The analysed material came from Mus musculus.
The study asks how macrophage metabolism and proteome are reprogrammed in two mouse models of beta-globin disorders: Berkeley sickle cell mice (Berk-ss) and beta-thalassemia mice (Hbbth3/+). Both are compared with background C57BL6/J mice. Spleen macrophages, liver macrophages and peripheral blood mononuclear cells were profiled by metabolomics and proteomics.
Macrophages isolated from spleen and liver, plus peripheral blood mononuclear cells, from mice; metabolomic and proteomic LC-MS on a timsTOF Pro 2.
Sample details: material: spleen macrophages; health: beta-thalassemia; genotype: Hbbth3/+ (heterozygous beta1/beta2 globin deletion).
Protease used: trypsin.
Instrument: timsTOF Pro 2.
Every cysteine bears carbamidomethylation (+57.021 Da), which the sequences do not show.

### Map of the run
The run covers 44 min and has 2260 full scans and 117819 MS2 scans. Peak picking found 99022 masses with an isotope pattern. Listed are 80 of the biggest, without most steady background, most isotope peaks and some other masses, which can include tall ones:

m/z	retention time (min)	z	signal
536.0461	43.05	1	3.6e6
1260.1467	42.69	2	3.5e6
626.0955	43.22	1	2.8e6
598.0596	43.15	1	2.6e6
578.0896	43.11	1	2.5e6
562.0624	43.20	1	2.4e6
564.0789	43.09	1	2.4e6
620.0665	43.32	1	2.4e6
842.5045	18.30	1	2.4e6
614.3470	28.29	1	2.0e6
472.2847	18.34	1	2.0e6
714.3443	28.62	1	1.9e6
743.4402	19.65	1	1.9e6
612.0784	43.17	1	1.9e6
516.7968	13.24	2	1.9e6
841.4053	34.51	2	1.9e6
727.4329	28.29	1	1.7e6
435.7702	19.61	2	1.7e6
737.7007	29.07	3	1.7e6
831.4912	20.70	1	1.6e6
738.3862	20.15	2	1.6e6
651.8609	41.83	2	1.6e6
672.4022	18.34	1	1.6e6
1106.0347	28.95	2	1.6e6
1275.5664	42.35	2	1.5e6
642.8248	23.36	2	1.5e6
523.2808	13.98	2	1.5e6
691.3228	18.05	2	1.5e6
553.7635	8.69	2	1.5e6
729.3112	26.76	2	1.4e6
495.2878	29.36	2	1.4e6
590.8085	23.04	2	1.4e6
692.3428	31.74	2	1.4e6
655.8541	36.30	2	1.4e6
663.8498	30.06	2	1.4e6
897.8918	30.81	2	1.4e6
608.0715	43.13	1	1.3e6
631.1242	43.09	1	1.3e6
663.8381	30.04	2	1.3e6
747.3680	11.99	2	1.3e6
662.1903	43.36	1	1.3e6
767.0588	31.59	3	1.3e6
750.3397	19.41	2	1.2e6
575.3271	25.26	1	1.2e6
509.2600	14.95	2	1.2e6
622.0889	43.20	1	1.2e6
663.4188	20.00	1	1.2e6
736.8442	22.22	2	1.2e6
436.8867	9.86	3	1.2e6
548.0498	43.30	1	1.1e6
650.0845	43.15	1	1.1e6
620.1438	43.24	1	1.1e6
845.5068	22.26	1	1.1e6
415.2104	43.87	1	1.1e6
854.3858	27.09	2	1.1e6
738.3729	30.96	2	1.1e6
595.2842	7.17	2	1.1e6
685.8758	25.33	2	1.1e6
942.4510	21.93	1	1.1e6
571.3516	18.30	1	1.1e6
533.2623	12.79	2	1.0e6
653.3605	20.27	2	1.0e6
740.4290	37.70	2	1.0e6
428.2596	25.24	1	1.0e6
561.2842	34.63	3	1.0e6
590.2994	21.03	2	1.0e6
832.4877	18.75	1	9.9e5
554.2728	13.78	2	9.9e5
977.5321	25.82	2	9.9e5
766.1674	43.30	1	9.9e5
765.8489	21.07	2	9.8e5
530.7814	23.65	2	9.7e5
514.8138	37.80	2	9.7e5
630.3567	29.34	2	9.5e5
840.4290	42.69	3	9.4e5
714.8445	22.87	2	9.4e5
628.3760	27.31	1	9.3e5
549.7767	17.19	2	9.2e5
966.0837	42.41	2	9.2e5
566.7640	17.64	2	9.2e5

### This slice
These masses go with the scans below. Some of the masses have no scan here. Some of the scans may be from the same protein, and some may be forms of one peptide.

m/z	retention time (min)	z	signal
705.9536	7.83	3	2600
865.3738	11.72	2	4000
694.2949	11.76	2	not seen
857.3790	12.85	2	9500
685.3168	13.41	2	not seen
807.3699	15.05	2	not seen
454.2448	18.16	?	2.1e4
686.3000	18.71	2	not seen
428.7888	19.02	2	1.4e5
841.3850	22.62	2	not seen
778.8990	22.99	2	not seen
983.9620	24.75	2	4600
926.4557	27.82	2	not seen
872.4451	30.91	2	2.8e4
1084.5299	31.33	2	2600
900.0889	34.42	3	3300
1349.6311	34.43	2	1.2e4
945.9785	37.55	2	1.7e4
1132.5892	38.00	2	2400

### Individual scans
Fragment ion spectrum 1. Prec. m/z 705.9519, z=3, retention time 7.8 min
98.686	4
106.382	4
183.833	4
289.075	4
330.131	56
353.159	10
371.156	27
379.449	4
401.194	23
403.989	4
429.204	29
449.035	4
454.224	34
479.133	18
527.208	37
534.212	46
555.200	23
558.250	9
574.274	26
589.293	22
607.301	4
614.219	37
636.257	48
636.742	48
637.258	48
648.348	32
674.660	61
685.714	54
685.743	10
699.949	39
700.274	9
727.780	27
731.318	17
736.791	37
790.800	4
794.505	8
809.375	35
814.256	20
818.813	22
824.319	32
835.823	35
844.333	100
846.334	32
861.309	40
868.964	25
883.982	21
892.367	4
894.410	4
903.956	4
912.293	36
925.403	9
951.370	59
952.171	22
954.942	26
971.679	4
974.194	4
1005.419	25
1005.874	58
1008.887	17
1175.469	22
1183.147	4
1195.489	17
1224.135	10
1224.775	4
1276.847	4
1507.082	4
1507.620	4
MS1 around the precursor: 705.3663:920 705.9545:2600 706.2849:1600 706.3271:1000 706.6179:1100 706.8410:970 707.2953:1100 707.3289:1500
Putative IDs:
- VDDVSQNSCADCSAAHSHR 90%
From: Tyrosine-protein phosphatase non-receptor type 12 (Ptpn12, P35831)
Ion assignments:
  607.301 y5+
  925.403 y8+
  636.257 y11++
  736.791 y13++
  844.333 y15++
  951.370 y17++
  1008.887 y18++
  330.131 b3+
  429.204 b4+
  589.293 y5-H2O+
  727.780 y13-H2O++
  835.823 y15-NH3++
  699.949 prec-H2O+++
  700.274 prec-NH3+++

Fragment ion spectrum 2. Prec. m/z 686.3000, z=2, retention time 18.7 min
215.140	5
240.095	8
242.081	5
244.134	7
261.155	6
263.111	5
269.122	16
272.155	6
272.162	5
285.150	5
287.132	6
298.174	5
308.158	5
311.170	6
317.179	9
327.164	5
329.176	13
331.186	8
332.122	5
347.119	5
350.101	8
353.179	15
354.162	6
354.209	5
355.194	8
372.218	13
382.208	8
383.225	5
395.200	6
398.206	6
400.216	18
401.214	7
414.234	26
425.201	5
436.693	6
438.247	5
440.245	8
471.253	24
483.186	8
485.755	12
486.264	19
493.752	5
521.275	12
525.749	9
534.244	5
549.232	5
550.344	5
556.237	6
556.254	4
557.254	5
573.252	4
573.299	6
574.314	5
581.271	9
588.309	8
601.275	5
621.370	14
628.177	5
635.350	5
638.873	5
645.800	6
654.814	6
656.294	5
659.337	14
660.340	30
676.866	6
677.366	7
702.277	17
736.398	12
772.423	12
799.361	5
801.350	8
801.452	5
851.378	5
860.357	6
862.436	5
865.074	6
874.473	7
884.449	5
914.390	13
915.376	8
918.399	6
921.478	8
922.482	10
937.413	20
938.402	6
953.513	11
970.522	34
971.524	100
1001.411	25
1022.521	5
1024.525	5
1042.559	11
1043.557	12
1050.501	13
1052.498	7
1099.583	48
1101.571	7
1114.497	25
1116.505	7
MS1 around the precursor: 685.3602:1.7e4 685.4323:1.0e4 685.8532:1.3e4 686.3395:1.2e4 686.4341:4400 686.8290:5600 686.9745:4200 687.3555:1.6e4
Putative IDs:
- EQLSDMM[Dioxidation]MINK 15%
- EQLSDMMM[Dioxidation]INK 10%
- EQLSDM[Dioxidation]MMINK 10%
- other 65%
From: Ras GTPase-activating-like protein IQGAP1 (Iqgap1, Q9JKF1), if the peptide is right
Ion assignments (best match):
  261.155 y2+
  799.361 y6+
  914.390 y7+
  1001.411 y8+
  1114.497 y9+
  573.252 b5+
  549.232 y9-NH3++
  240.095 b2-H2O+
  353.179 b3-H2O+
  354.162 b3-NH3+

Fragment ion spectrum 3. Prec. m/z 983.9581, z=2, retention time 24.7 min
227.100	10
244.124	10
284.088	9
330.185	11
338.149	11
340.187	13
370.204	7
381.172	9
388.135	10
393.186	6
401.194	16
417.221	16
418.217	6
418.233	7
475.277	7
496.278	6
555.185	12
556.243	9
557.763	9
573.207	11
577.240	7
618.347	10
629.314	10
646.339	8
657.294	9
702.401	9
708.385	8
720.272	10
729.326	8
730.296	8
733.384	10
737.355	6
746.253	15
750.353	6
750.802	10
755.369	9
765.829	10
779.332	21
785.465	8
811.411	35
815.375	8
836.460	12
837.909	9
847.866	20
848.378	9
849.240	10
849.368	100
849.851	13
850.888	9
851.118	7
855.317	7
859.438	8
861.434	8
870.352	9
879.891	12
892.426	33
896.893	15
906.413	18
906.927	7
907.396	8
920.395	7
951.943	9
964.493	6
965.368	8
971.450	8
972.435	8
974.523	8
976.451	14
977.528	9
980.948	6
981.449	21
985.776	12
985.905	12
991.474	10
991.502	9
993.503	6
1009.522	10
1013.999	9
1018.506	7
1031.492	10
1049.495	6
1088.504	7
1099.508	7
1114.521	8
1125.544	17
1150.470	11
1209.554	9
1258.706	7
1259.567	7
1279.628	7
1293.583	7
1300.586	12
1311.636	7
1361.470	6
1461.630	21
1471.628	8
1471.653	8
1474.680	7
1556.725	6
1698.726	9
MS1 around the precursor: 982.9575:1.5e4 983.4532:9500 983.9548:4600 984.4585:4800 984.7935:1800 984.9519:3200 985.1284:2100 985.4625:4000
Putative IDs:
- GVIPECGETYQSDLAEAK 85%
- other 15%
From: Ras GTPase-activating-like protein IQGAP1 (Iqgap1, Q9JKF1)
Ion assignments:
  418.233 y4+
  646.339 y6+
  733.384 y7+
  861.434 y8+
  1125.544 y10+
  1471.628 y13+
  849.368 y15++
  496.278 b5+
  629.314 y6-NH3+
  1293.583 y12-H2O+
  896.893 y16-H2O++

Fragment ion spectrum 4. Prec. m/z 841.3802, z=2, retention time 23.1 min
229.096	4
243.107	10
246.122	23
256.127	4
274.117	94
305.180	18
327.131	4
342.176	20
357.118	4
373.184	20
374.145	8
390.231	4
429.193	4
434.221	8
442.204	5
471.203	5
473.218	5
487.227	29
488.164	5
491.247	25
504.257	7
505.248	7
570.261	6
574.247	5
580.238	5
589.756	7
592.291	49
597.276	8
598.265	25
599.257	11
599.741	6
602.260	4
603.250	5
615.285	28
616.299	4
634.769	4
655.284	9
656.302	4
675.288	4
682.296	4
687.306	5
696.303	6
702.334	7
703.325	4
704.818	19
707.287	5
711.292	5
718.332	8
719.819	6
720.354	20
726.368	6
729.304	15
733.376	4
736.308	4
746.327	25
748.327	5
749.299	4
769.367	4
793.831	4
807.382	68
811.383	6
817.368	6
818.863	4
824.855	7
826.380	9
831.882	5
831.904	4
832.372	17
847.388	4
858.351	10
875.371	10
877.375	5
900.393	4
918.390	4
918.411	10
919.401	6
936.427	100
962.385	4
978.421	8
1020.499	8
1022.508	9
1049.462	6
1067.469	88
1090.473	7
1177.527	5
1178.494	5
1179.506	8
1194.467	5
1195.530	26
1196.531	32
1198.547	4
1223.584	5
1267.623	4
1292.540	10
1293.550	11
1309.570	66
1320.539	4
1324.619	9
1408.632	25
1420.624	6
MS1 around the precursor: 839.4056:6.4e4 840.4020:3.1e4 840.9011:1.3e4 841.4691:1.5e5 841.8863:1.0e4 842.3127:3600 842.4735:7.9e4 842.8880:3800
Putative IDs:
- SWVNQMESQTGEASK 99%
From: Ras GTPase-activating-like protein IQGAP1 (Iqgap1, Q9JKF1)
Ion assignments:
  305.180 y3+
  434.221 y4+
  491.247 y5+
  592.291 y6+
  720.354 y7+
  807.382 y8+
  936.427 y9+
  1067.469 y10+
  1195.530 y11+
  598.265 y11++
  1309.570 y12+
  655.284 y12++
  1408.632 y13+
  704.818 y13++
  274.117 b2+
  373.184 b3+
  487.227 b4+
  615.285 b5+
  746.327 b6+
  875.371 b7+
  962.385 b8+
  1090.473 b9+
  702.334 y7-H2O+
  703.325 y7-NH3+
  918.411 y9-H2O+
  919.401 y9-NH3+
  1049.462 y10-H2O+
  1177.527 y11-H2O+
  1178.494 y11-NH3+
  589.756 y11-NH3++
  1292.540 y12-NH3+
  696.303 y13-NH3++
  597.276 b5-H2O+
  729.304 b6-NH3+
  858.351 b7-NH3+
  246.122 a2+
  718.332 a6+
  832.372 prec-H2O++
  243.107 internal NQ
  342.176 internal VNQ
  374.145 internal NQM
  473.218 internal VNQM
  1196.531 y11+ M+1
  1293.550 y12-NH3+ M+1

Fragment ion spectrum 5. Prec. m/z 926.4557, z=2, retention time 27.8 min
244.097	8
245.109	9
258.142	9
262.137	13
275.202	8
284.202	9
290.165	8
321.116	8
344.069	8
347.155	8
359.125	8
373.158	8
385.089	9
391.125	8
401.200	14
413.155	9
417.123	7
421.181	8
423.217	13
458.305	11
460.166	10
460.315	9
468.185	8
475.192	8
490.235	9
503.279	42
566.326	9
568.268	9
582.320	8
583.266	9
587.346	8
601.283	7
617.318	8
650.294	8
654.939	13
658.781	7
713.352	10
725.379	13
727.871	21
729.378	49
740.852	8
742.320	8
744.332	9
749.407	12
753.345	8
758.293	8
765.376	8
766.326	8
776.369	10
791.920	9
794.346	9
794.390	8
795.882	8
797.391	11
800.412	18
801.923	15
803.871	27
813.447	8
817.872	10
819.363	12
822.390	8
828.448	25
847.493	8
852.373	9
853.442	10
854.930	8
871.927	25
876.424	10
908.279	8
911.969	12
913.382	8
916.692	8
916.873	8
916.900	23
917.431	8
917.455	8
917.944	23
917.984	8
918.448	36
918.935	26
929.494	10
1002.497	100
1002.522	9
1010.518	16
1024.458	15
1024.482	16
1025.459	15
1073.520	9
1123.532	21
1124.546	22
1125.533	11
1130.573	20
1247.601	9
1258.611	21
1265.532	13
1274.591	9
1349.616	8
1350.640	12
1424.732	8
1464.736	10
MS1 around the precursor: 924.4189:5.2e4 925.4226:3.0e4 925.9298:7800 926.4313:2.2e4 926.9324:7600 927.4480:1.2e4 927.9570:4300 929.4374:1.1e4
Putative IDs:
- RFFQVACDVPELQDK 90%
From: Ras GTPase-activating-like protein IQGAP1 (Iqgap1, Q9JKF1)
Ion assignments:
  262.137 y2+
  503.279 y4+
  729.378 y6+
  828.448 y7+
  749.407 b6+
  1024.458 b8+
  1123.532 b9+
  1349.616 b11+
  795.882 b13++
  245.109 y2-NH3+
  917.455 prec-H2O++
  917.944 prec-NH3++
  918.448 prec-NH3++ M+1
  1025.459 b8+ M+1

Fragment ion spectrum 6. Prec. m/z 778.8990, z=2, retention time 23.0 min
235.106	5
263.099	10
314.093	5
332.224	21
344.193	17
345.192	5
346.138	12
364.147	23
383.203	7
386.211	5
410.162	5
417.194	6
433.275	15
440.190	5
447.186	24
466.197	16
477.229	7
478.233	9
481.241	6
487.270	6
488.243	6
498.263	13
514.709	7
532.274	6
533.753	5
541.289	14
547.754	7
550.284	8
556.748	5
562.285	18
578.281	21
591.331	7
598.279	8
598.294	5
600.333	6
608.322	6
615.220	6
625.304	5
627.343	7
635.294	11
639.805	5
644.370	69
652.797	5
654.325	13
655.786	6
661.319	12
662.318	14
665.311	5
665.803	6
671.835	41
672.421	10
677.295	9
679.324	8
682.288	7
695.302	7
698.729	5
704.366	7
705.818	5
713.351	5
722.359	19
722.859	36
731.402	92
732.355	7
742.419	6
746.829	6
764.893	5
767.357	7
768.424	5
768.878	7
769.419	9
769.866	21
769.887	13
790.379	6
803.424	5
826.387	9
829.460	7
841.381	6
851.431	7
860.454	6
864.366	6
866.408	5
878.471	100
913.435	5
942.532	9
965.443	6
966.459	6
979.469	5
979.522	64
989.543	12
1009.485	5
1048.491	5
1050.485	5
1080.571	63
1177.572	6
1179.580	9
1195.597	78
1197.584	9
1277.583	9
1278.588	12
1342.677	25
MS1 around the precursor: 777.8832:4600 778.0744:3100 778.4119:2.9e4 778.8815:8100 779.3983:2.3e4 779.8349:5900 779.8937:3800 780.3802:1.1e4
Putative IDs:
- LTFDTTFSPNTGKK 99%
From: Non-selective voltage-gated ion channel VDAC2 (Vdac2, Q60930)
Ion assignments:
  332.224 y3+
  433.275 y4+
  644.370 y6+
  731.402 y7+
  878.471 y8+
  979.522 y9+
  1080.571 y10+
  1195.597 y11+
  598.294 y11++
  1342.677 y12+
  671.835 y12++
  722.359 y13++
  477.229 b4+
  578.281 b5+
  679.324 b6+
  826.387 b7+
  913.435 b8+
  627.343 y6-NH3+
  860.454 y8-H2O+
  532.274 y10-NH3++
  1177.572 y11-H2O+
  713.351 y13-H2O++
  344.193 b3-H2O+
  661.319 b6-H2O+
  550.284 a5+
  769.887 prec-H2O++
  235.106 internal FS
  346.138 internal TFD-H2O
  364.147 internal TFD
  498.263 internal PNTGK
Looks chimeric with: CTTDHISAAGPWLK (2+), giving b5+ 615.220, y7+ 742.419, y8+ 829.460, y9+ 942.532

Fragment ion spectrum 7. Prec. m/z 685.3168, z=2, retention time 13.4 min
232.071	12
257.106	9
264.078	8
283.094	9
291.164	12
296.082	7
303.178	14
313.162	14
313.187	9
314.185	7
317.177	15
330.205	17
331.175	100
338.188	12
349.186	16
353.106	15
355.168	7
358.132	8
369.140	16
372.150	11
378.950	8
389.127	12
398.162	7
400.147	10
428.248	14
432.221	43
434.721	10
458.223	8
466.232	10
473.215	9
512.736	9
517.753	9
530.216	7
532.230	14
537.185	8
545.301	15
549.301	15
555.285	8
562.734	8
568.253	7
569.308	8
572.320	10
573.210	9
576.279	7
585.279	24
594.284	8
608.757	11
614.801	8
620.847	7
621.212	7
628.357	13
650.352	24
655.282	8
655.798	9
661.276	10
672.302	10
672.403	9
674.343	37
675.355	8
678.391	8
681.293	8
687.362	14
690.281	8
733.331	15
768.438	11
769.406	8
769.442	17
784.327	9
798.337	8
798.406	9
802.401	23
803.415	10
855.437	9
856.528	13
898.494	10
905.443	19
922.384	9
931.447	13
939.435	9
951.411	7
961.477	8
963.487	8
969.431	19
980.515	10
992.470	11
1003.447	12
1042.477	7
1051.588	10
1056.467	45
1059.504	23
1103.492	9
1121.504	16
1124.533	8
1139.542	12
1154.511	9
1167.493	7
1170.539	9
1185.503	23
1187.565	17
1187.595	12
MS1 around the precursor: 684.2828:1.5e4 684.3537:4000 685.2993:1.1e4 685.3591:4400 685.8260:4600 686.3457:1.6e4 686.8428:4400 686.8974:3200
Putative IDs:
- ALESGDM[Oxidation]TTVW[Oxidation]K 40%
- other 60%
From: Ras GTPase-activating-like protein IQGAP1 (Iqgap1, Q9JKF1), if the peptide is right
Ion assignments:
  349.186 y2+
  549.301 y4+
  650.352 y5+
  969.431 y8+
  1056.467 y9+
  1185.503 y10+
  458.223 b5+
  922.384 b9+
  331.175 y2-H2O+
  951.411 y8-H2O+
  992.470 y9-CH4SO+
  1121.504 y10-CH4SO+
  1167.493 y10-H2O+
  1003.447 b10-H2O+

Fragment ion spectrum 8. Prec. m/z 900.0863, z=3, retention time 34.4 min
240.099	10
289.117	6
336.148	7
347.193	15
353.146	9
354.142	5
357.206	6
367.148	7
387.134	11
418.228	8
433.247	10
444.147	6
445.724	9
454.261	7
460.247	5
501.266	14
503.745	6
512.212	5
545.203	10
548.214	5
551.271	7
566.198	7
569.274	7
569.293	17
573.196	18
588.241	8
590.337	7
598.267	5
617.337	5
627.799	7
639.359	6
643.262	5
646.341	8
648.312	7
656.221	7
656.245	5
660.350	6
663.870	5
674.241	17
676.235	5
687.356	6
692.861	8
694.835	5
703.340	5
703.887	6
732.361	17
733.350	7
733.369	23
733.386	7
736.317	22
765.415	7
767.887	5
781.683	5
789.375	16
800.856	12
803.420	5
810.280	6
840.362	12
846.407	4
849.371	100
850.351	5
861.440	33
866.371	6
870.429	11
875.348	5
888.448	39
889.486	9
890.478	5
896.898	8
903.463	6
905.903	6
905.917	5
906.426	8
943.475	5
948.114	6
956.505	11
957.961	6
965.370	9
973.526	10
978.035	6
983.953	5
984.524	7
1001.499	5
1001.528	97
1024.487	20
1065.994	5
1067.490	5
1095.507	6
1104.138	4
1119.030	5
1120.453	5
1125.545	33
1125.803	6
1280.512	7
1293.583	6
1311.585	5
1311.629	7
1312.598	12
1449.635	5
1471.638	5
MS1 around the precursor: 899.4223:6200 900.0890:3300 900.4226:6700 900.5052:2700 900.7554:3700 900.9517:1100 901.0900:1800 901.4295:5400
Relative to scan 3, the neutral mass is about 731.34 Da heavier. Recurring here: scan 3's y4+, y6+, y7+, y8+, y10+, y13+ and y15++.
Putative IDs:
- SPDVGLYGVIPECGETYQSDLAEAK 99%
From: Ras GTPase-activating-like protein IQGAP1 (Iqgap1, Q9JKF1)
Ion assignments:
  347.193 y3+
  418.228 y4+
  646.341 y6+
  733.369 y7+
  861.440 y8+
  1024.487 y9+
  1125.545 y10+
  627.799 y11++
  1311.585 y12+
  1471.638 y13+
  736.317 y13++
  800.856 y14++
  849.371 y15++
  905.917 y16++
  983.953 y18++
  569.293 b6+
  732.361 b7+
  789.375 b8+
  888.448 b9+
  1001.528 b10+
  503.745 y9-H2O++
  1293.583 y12-H2O+
  840.362 y15-H2O++
  896.898 y16-H2O++
  870.429 b9-H2O+
  387.134 internal PEC
  433.247 internal VGLY
  573.196 internal PECGE
  674.241 internal PECGET
  906.426 y16++ M+1

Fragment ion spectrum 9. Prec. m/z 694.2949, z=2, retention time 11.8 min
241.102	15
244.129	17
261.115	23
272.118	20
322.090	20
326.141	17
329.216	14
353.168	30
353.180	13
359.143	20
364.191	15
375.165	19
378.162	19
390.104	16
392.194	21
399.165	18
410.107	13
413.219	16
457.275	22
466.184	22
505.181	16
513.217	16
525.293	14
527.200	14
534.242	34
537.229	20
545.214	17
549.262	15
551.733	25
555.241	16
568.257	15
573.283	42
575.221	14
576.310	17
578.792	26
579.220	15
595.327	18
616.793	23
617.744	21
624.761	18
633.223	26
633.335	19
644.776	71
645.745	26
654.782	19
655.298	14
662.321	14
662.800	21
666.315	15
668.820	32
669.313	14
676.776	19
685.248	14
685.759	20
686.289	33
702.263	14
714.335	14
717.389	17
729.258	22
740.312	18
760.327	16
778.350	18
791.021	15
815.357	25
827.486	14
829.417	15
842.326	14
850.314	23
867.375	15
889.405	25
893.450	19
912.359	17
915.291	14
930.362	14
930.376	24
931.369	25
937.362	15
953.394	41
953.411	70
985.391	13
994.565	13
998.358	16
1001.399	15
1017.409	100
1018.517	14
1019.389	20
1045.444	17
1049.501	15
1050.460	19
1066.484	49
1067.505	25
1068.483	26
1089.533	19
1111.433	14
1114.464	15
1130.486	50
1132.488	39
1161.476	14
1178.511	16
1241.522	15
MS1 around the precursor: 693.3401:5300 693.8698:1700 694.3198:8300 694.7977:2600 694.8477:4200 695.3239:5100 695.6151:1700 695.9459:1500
Putative IDs:
- EQLSDMM[Dioxidation]M[Oxidation]INK 25%
- EQLSDM[Dioxidation]MM[Oxidation]INK 5%
- EQLSDM[Dioxidation]M[Oxidation]MINK 5%
- other 65%
From: Ras GTPase-activating-like protein IQGAP1 (Iqgap1, Q9JKF1), if the peptide is right
Ion assignments (best match):
  815.357 y6+
  930.376 y7+
  1017.409 y8+
  1130.486 y9+
  244.129 y2-NH3+
  457.275 y4-CH4SO+
  912.359 y7-H2O+
  953.411 y8-CH4SO+
  1066.484 y9-CH4SO+
  1241.522 y10-NH3+
  353.180 b3-H2O+
  555.241 b5-H2O+
  686.289 b6-H2O+

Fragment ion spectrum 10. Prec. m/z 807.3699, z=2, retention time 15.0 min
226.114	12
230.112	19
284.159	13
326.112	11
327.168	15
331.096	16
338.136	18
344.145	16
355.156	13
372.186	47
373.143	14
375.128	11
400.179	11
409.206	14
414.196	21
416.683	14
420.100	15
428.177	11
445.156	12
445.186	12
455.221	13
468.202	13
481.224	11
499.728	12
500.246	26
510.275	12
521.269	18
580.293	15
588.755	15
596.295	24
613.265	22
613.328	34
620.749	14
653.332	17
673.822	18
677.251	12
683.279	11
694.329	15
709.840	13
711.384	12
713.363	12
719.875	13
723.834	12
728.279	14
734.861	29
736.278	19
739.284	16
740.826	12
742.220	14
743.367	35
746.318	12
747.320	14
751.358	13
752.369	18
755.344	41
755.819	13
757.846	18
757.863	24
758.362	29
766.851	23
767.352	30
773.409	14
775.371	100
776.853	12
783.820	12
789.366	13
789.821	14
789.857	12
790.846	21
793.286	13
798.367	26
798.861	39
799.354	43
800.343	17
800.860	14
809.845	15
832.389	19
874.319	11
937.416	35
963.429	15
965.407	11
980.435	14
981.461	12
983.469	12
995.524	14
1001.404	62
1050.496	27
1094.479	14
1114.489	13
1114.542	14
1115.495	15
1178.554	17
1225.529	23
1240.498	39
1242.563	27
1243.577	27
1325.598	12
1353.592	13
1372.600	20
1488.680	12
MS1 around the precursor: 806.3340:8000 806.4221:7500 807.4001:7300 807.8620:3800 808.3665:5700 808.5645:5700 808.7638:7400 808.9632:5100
Putative IDs:
- NKEQLSDM[Oxidation]MM[Oxidation]INK 55%
- NKEQLSDMM[Oxidation]M[Oxidation]INK 25%
- NKEQLSDM[Oxidation]M[Oxidation]MINK 20%
From: Ras GTPase-activating-like protein IQGAP1 (Iqgap1, Q9JKF1)
Ion assignments (best match):
  521.269 y4+
  799.354 y6+
  400.179 y6++
  1001.404 y8+
  1114.489 y9+
  1242.563 y10+
  372.186 b3+
  500.246 b4+
  613.328 b5+
  1240.498 b10+
  620.749 b10++
  1353.592 b11+
  1050.496 y9-CH4SO+
  1178.554 y10-CH4SO+
  1225.529 y10-NH3+
  613.265 y10-NH3++
  226.114 b2-NH3+
  355.156 b3-NH3+
  596.295 b5-NH3+
  775.371 prec-CH4SO++
  798.367 prec-H2O++
  798.861 prec-NH3++
  1115.495 y9+ M+1
  1243.577 y10+ M+1

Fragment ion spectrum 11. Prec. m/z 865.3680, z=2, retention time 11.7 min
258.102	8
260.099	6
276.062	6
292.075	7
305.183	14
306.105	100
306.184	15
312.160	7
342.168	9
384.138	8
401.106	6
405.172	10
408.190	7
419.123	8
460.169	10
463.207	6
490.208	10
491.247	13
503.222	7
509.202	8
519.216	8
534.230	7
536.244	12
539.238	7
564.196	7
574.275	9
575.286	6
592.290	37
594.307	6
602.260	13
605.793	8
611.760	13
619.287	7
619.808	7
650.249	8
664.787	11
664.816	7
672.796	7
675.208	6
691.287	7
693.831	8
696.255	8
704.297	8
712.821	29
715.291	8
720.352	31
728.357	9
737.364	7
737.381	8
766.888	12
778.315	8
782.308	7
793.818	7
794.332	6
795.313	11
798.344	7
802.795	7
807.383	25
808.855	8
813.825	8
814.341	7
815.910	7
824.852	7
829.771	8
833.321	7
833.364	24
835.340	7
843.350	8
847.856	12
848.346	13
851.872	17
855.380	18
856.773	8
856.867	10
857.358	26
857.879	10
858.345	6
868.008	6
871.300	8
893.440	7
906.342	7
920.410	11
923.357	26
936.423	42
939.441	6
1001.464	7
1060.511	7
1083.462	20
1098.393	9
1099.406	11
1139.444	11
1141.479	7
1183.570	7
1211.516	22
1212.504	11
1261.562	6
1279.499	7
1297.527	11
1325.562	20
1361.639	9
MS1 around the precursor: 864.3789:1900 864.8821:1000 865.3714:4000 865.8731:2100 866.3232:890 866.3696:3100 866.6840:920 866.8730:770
Against scan 4, the neutral mass is about 47.98 Da heavier. The peaks in common include that scan's y3+, y5+, y6+, y7+, y8+ and y9+. Shifted by that mass: that scan's b7+ to 923.357.
Putative IDs:
- SW[Dioxidation]VNQM[Oxidation]ESQTGEASK 90%
From: Ras GTPase-activating-like protein IQGAP1 (Iqgap1, Q9JKF1)
Ion assignments:
  305.183 y3+
  491.247 y5+
  592.290 y6+
  720.352 y7+
  807.383 y8+
  936.423 y9+
  1083.462 y10+
  1211.516 y11+
  1325.562 y12+
  712.821 y13++
  306.105 b2+
  405.172 b3+
  519.216 b4+
  923.357 b7+
  574.275 y6-H2O+
  1261.562 y12-CH4SO+
  704.297 y13-NH3++
  906.342 b7-NH3+
  1279.499 b11-NH3+
  856.867 prec-NH3++

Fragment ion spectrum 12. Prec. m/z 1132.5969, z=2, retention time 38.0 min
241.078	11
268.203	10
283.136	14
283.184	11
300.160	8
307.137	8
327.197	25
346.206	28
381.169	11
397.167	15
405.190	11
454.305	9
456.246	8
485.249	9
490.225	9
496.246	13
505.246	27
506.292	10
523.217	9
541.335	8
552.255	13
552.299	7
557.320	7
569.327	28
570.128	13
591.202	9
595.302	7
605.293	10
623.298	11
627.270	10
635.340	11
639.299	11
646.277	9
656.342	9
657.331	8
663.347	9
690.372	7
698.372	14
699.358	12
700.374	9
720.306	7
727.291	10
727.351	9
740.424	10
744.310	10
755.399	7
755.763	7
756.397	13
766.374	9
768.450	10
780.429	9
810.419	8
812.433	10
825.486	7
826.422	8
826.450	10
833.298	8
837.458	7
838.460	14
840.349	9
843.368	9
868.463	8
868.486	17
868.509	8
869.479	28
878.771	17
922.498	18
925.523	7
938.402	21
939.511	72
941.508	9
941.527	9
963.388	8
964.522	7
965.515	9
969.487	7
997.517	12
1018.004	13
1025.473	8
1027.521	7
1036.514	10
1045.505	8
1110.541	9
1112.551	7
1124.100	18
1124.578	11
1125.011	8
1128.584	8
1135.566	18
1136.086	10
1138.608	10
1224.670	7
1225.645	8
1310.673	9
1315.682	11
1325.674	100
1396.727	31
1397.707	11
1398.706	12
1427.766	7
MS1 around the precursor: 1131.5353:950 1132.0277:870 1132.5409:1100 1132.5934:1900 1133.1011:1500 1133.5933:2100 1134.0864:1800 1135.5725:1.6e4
Putative IDs:
- LVNLEEGLAPTYQDVLYQAK 70%
- other 30%
From: Ras GTPase-activating-like protein IQGAP1 (Iqgap1, Q9JKF1), if the peptide is right
Ion assignments:
  346.206 y3+
  964.522 y8+
  1325.674 y11+
  663.347 y11++
  1396.727 y12+
  969.487 y17++
  327.197 b3+
  569.327 b5+
  698.372 b6+
  755.399 b7+
  868.486 b8+
  939.511 b9+
  1110.541 y9-NH3+
  1018.004 y18-NH3++
  552.299 b5-NH3+
  922.498 b9-NH3+
  541.335 a5+
  1124.100 prec-NH3++
  456.246 internal VNLE

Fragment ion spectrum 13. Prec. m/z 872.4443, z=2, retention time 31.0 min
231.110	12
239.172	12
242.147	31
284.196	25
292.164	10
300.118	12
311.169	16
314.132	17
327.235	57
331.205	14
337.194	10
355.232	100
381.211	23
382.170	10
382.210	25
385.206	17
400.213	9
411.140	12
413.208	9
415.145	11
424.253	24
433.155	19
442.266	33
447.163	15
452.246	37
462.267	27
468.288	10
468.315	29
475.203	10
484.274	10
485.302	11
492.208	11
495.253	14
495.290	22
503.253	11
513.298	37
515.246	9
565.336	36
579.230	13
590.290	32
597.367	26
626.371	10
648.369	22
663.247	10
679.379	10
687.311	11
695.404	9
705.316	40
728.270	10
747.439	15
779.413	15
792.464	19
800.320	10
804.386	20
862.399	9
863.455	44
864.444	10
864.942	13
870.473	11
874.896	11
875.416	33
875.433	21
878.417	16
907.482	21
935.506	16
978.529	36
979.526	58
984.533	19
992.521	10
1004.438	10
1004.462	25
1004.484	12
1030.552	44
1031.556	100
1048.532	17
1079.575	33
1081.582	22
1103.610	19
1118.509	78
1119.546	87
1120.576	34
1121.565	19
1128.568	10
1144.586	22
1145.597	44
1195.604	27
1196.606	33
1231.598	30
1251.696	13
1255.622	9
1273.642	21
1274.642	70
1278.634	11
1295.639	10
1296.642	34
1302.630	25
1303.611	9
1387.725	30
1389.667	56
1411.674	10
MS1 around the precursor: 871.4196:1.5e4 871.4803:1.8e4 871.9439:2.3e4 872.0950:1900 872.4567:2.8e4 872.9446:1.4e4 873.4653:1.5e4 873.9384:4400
Putative IDs:
- ALGISAINEAVDSGDVGR 99%
From: Ras GTPase-activating-like protein IQGAP1 (Iqgap1, Q9JKF1)
Ion assignments:
  331.205 y3+
  503.253 y5+
  590.290 y6+
  705.316 y7+
  804.386 y8+
  875.416 y9+
  1004.462 y10+
  1118.509 y11+
  1231.598 y12+
  1302.630 y13+
  1389.667 y14+
  242.147 b3+
  355.232 b4+
  442.266 b5+
  513.298 b6+
  687.311 y7-H2O+
  424.253 b5-H2O+
  495.290 b6-H2O+
  863.455 prec-H2O++
  284.196 internal LGI

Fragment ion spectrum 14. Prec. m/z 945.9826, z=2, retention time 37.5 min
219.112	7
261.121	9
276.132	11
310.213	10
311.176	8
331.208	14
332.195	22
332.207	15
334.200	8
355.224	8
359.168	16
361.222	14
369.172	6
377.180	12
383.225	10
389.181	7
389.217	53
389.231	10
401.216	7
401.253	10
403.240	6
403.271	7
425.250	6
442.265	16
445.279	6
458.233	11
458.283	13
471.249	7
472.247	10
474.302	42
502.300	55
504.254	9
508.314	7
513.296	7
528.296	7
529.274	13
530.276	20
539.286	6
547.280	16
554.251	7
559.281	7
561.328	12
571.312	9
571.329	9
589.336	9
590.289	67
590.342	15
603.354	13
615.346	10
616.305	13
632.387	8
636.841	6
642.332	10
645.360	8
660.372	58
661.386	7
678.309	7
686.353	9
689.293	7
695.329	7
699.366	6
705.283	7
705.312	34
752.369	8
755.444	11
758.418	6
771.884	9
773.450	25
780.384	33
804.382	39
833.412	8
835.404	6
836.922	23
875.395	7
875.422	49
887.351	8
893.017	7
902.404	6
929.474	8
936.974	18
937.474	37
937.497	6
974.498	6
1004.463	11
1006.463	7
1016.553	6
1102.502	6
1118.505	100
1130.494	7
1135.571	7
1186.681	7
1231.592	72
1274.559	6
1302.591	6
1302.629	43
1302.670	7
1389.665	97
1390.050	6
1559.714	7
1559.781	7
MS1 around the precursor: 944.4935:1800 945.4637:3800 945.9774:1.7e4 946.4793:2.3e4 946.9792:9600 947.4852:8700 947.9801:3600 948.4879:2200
Relative to scan 13, this peptide measures about 147.08 Da heavier. The peaks in common include scan 13's y7+, y8+, y9+, y10+, y11+, y12+, y13+ and y14+. Shifted by that mass: scan 13's b3+ to 389.217 (b4+ here), b4+ to 502.300 (b5+ here), b5+ to 589.336 (b6+ here), b6+ to 660.372 (b7+ here).
Putative IDs:
- FALGISAINEAVDSGDVGR 99%
From: Ras GTPase-activating-like protein IQGAP1 (Iqgap1, Q9JKF1)
Ion assignments:
  331.208 y3+
  590.289 y6+
  705.312 y7+
  804.382 y8+
  875.422 y9+
  1004.463 y10+
  1118.505 y11+
  1231.592 y12+
  616.305 y12++
  1302.629 y13+
  1389.665 y14+
  695.329 y14++
  1559.781 y16+
  780.384 y16++
  836.922 y17++
  219.112 b2+
  332.195 b3+
  389.217 b4+
  502.300 b5+
  589.336 b6+
  660.372 b7+
  773.450 b8+
  1016.553 b10+
  771.884 y16-NH3++
  571.329 b6-H2O+
  755.444 b8-H2O+
  361.222 a4+
  936.974 prec-H2O++
  937.474 prec-NH3++

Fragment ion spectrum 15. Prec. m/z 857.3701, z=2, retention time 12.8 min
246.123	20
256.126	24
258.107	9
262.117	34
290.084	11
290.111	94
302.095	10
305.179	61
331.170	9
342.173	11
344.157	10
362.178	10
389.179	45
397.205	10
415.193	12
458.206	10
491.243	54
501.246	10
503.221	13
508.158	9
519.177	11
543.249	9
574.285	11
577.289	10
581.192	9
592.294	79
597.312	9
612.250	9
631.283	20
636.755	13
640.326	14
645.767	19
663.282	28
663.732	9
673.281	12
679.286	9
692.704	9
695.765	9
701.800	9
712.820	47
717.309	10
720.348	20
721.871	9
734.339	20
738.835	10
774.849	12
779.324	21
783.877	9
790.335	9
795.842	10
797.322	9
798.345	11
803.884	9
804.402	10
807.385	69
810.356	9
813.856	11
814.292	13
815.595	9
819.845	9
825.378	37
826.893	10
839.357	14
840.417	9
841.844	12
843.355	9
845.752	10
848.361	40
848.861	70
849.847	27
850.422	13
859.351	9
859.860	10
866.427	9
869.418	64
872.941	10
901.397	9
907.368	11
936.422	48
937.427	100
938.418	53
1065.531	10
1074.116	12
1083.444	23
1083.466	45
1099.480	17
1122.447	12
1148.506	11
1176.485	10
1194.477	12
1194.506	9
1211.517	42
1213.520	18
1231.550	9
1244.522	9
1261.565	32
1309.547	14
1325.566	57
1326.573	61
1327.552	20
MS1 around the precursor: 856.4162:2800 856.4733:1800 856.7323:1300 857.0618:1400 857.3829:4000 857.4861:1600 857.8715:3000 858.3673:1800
Relative to scan 11, this peptide measures about 16.00 Da lighter. Shared peaks include scan 11's y6+, y7+, y8+, y9+, y10+, y11+, y12+ and y13++. Shifted by that mass: scan 11's b2+ to 290.111, b3+ to 389.179, b4+ to 503.221, b7+ to 907.368.
Putative IDs:
- SW[Oxidation]VNQM[Oxidation]ESQTGEASK 90%
From: Ras GTPase-activating-like protein IQGAP1 (Iqgap1, Q9JKF1)
Ion assignments:
  305.179 y3+
  491.243 y5+
  592.294 y6+
  720.348 y7+
  807.385 y8+
  936.422 y9+
  1083.466 y10+
  1211.517 y11+
  1325.566 y12+
  663.282 y12++
  712.820 y13++
  813.856 y14++
  290.111 b2+
  389.179 b3+
  503.221 b4+
  631.283 b5+
  907.368 b7+
  1122.447 b9+
  574.285 y6-H2O+
  1194.506 y11-NH3+
  1261.565 y12-CH4SO+
  843.355 b7-CH4SO+
  262.117 a2+
  848.361 prec-H2O++
  848.861 prec-NH3++
  258.107 internal GEA
  1326.573 y12+ M+1

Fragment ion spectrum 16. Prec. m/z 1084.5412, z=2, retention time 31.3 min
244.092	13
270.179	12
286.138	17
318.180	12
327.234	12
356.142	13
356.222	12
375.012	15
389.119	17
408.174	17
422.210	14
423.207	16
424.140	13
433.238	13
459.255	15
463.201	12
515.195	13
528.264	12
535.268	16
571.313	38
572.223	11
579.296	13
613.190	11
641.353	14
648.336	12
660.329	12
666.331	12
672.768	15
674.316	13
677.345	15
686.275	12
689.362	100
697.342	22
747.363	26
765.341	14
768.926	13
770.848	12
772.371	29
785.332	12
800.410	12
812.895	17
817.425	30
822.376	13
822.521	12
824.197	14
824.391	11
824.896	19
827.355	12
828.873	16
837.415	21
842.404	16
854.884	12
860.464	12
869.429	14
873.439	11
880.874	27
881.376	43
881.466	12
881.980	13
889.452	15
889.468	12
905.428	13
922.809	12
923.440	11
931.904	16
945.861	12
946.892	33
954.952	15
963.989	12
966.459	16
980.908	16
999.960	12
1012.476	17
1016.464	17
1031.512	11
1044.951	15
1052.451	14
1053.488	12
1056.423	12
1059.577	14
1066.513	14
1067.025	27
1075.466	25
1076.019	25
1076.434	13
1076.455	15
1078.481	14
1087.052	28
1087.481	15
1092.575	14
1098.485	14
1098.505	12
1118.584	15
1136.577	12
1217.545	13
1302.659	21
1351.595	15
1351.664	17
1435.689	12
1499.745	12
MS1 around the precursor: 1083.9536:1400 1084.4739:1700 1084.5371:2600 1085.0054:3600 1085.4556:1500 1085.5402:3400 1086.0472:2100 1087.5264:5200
Putative IDs:
- LLDGIQDNYTFAQPGIQM[Oxidation]K 90%
From: TBC1 domain family member 22A (Tbc1d22a, Q8R5A6)
Ion assignments:
  422.210 y3+
  689.362 y6+
  817.425 y7+
  1136.577 y10+
  828.873 y14++
  869.429 b8+
  1351.664 b12+
  800.410 y7-NH3+
  1118.584 y10-H2O+
  905.428 y16-NH3++
  1076.019 prec-NH3++

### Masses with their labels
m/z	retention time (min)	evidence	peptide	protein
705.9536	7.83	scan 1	VDDVSQNSCADCSAAHSHR	Ptpn12
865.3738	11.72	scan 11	SW[Dioxidation]VNQM[Oxidation]ESQTGEASK	Iqgap1
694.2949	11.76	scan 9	EQLSDMM[Dioxidation]M[Oxidation]INK (only a guess)	Iqgap1, if the peptide is right
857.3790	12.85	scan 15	SW[Oxidation]VNQM[Oxidation]ESQTGEASK	Iqgap1
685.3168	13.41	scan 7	ALESGDM[Oxidation]TTVW[Oxidation]K (only a guess)	Iqgap1, if the peptide is right
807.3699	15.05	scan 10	NKEQLSDM[Oxidation]MM[Oxidation]INK (site uncertain)	Iqgap1
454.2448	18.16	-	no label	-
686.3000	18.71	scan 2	EQLSDMM[Dioxidation]MINK (only a guess)	Iqgap1, if the peptide is right
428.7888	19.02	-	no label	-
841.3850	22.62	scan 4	SWVNQMESQTGEASK	Iqgap1
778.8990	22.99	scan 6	LTFDTTFSPNTGKK	Vdac2
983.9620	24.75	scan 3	GVIPECGETYQSDLAEAK	Iqgap1
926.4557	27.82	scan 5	RFFQVACDVPELQDK	Iqgap1
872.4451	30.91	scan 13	ALGISAINEAVDSGDVGR	Iqgap1
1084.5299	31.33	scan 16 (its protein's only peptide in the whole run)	LLDGIQDNYTFAQPGIQM[Oxidation]K	Tbc1d22a (rests on one peptide)
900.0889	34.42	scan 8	SPDVGLYGVIPECGETYQSDLAEAK	Iqgap1
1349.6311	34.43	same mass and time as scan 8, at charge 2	SPDVGLYGVIPECGETYQSDLAEAK	Iqgap1
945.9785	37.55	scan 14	FALGISAINEAVDSGDVGR	Iqgap1
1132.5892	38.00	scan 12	LVNLEEGLAPTYQDVLYQAK (uncertain)	Iqgap1, if the peptide is right

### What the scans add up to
- Scans 3, 4, 5, 8, 10, 11, 13, 14 and 15: 7 peptides of Ras GTPase-activating-like protein IQGAP1 (Iqgap1, Q9JKF1). These scans cover residues 623-641, 648-672, 941-953, 1097-1111 and 1264-1278 of its 1657 residues. Scans 2, 7, 9 and 12 may belong here too.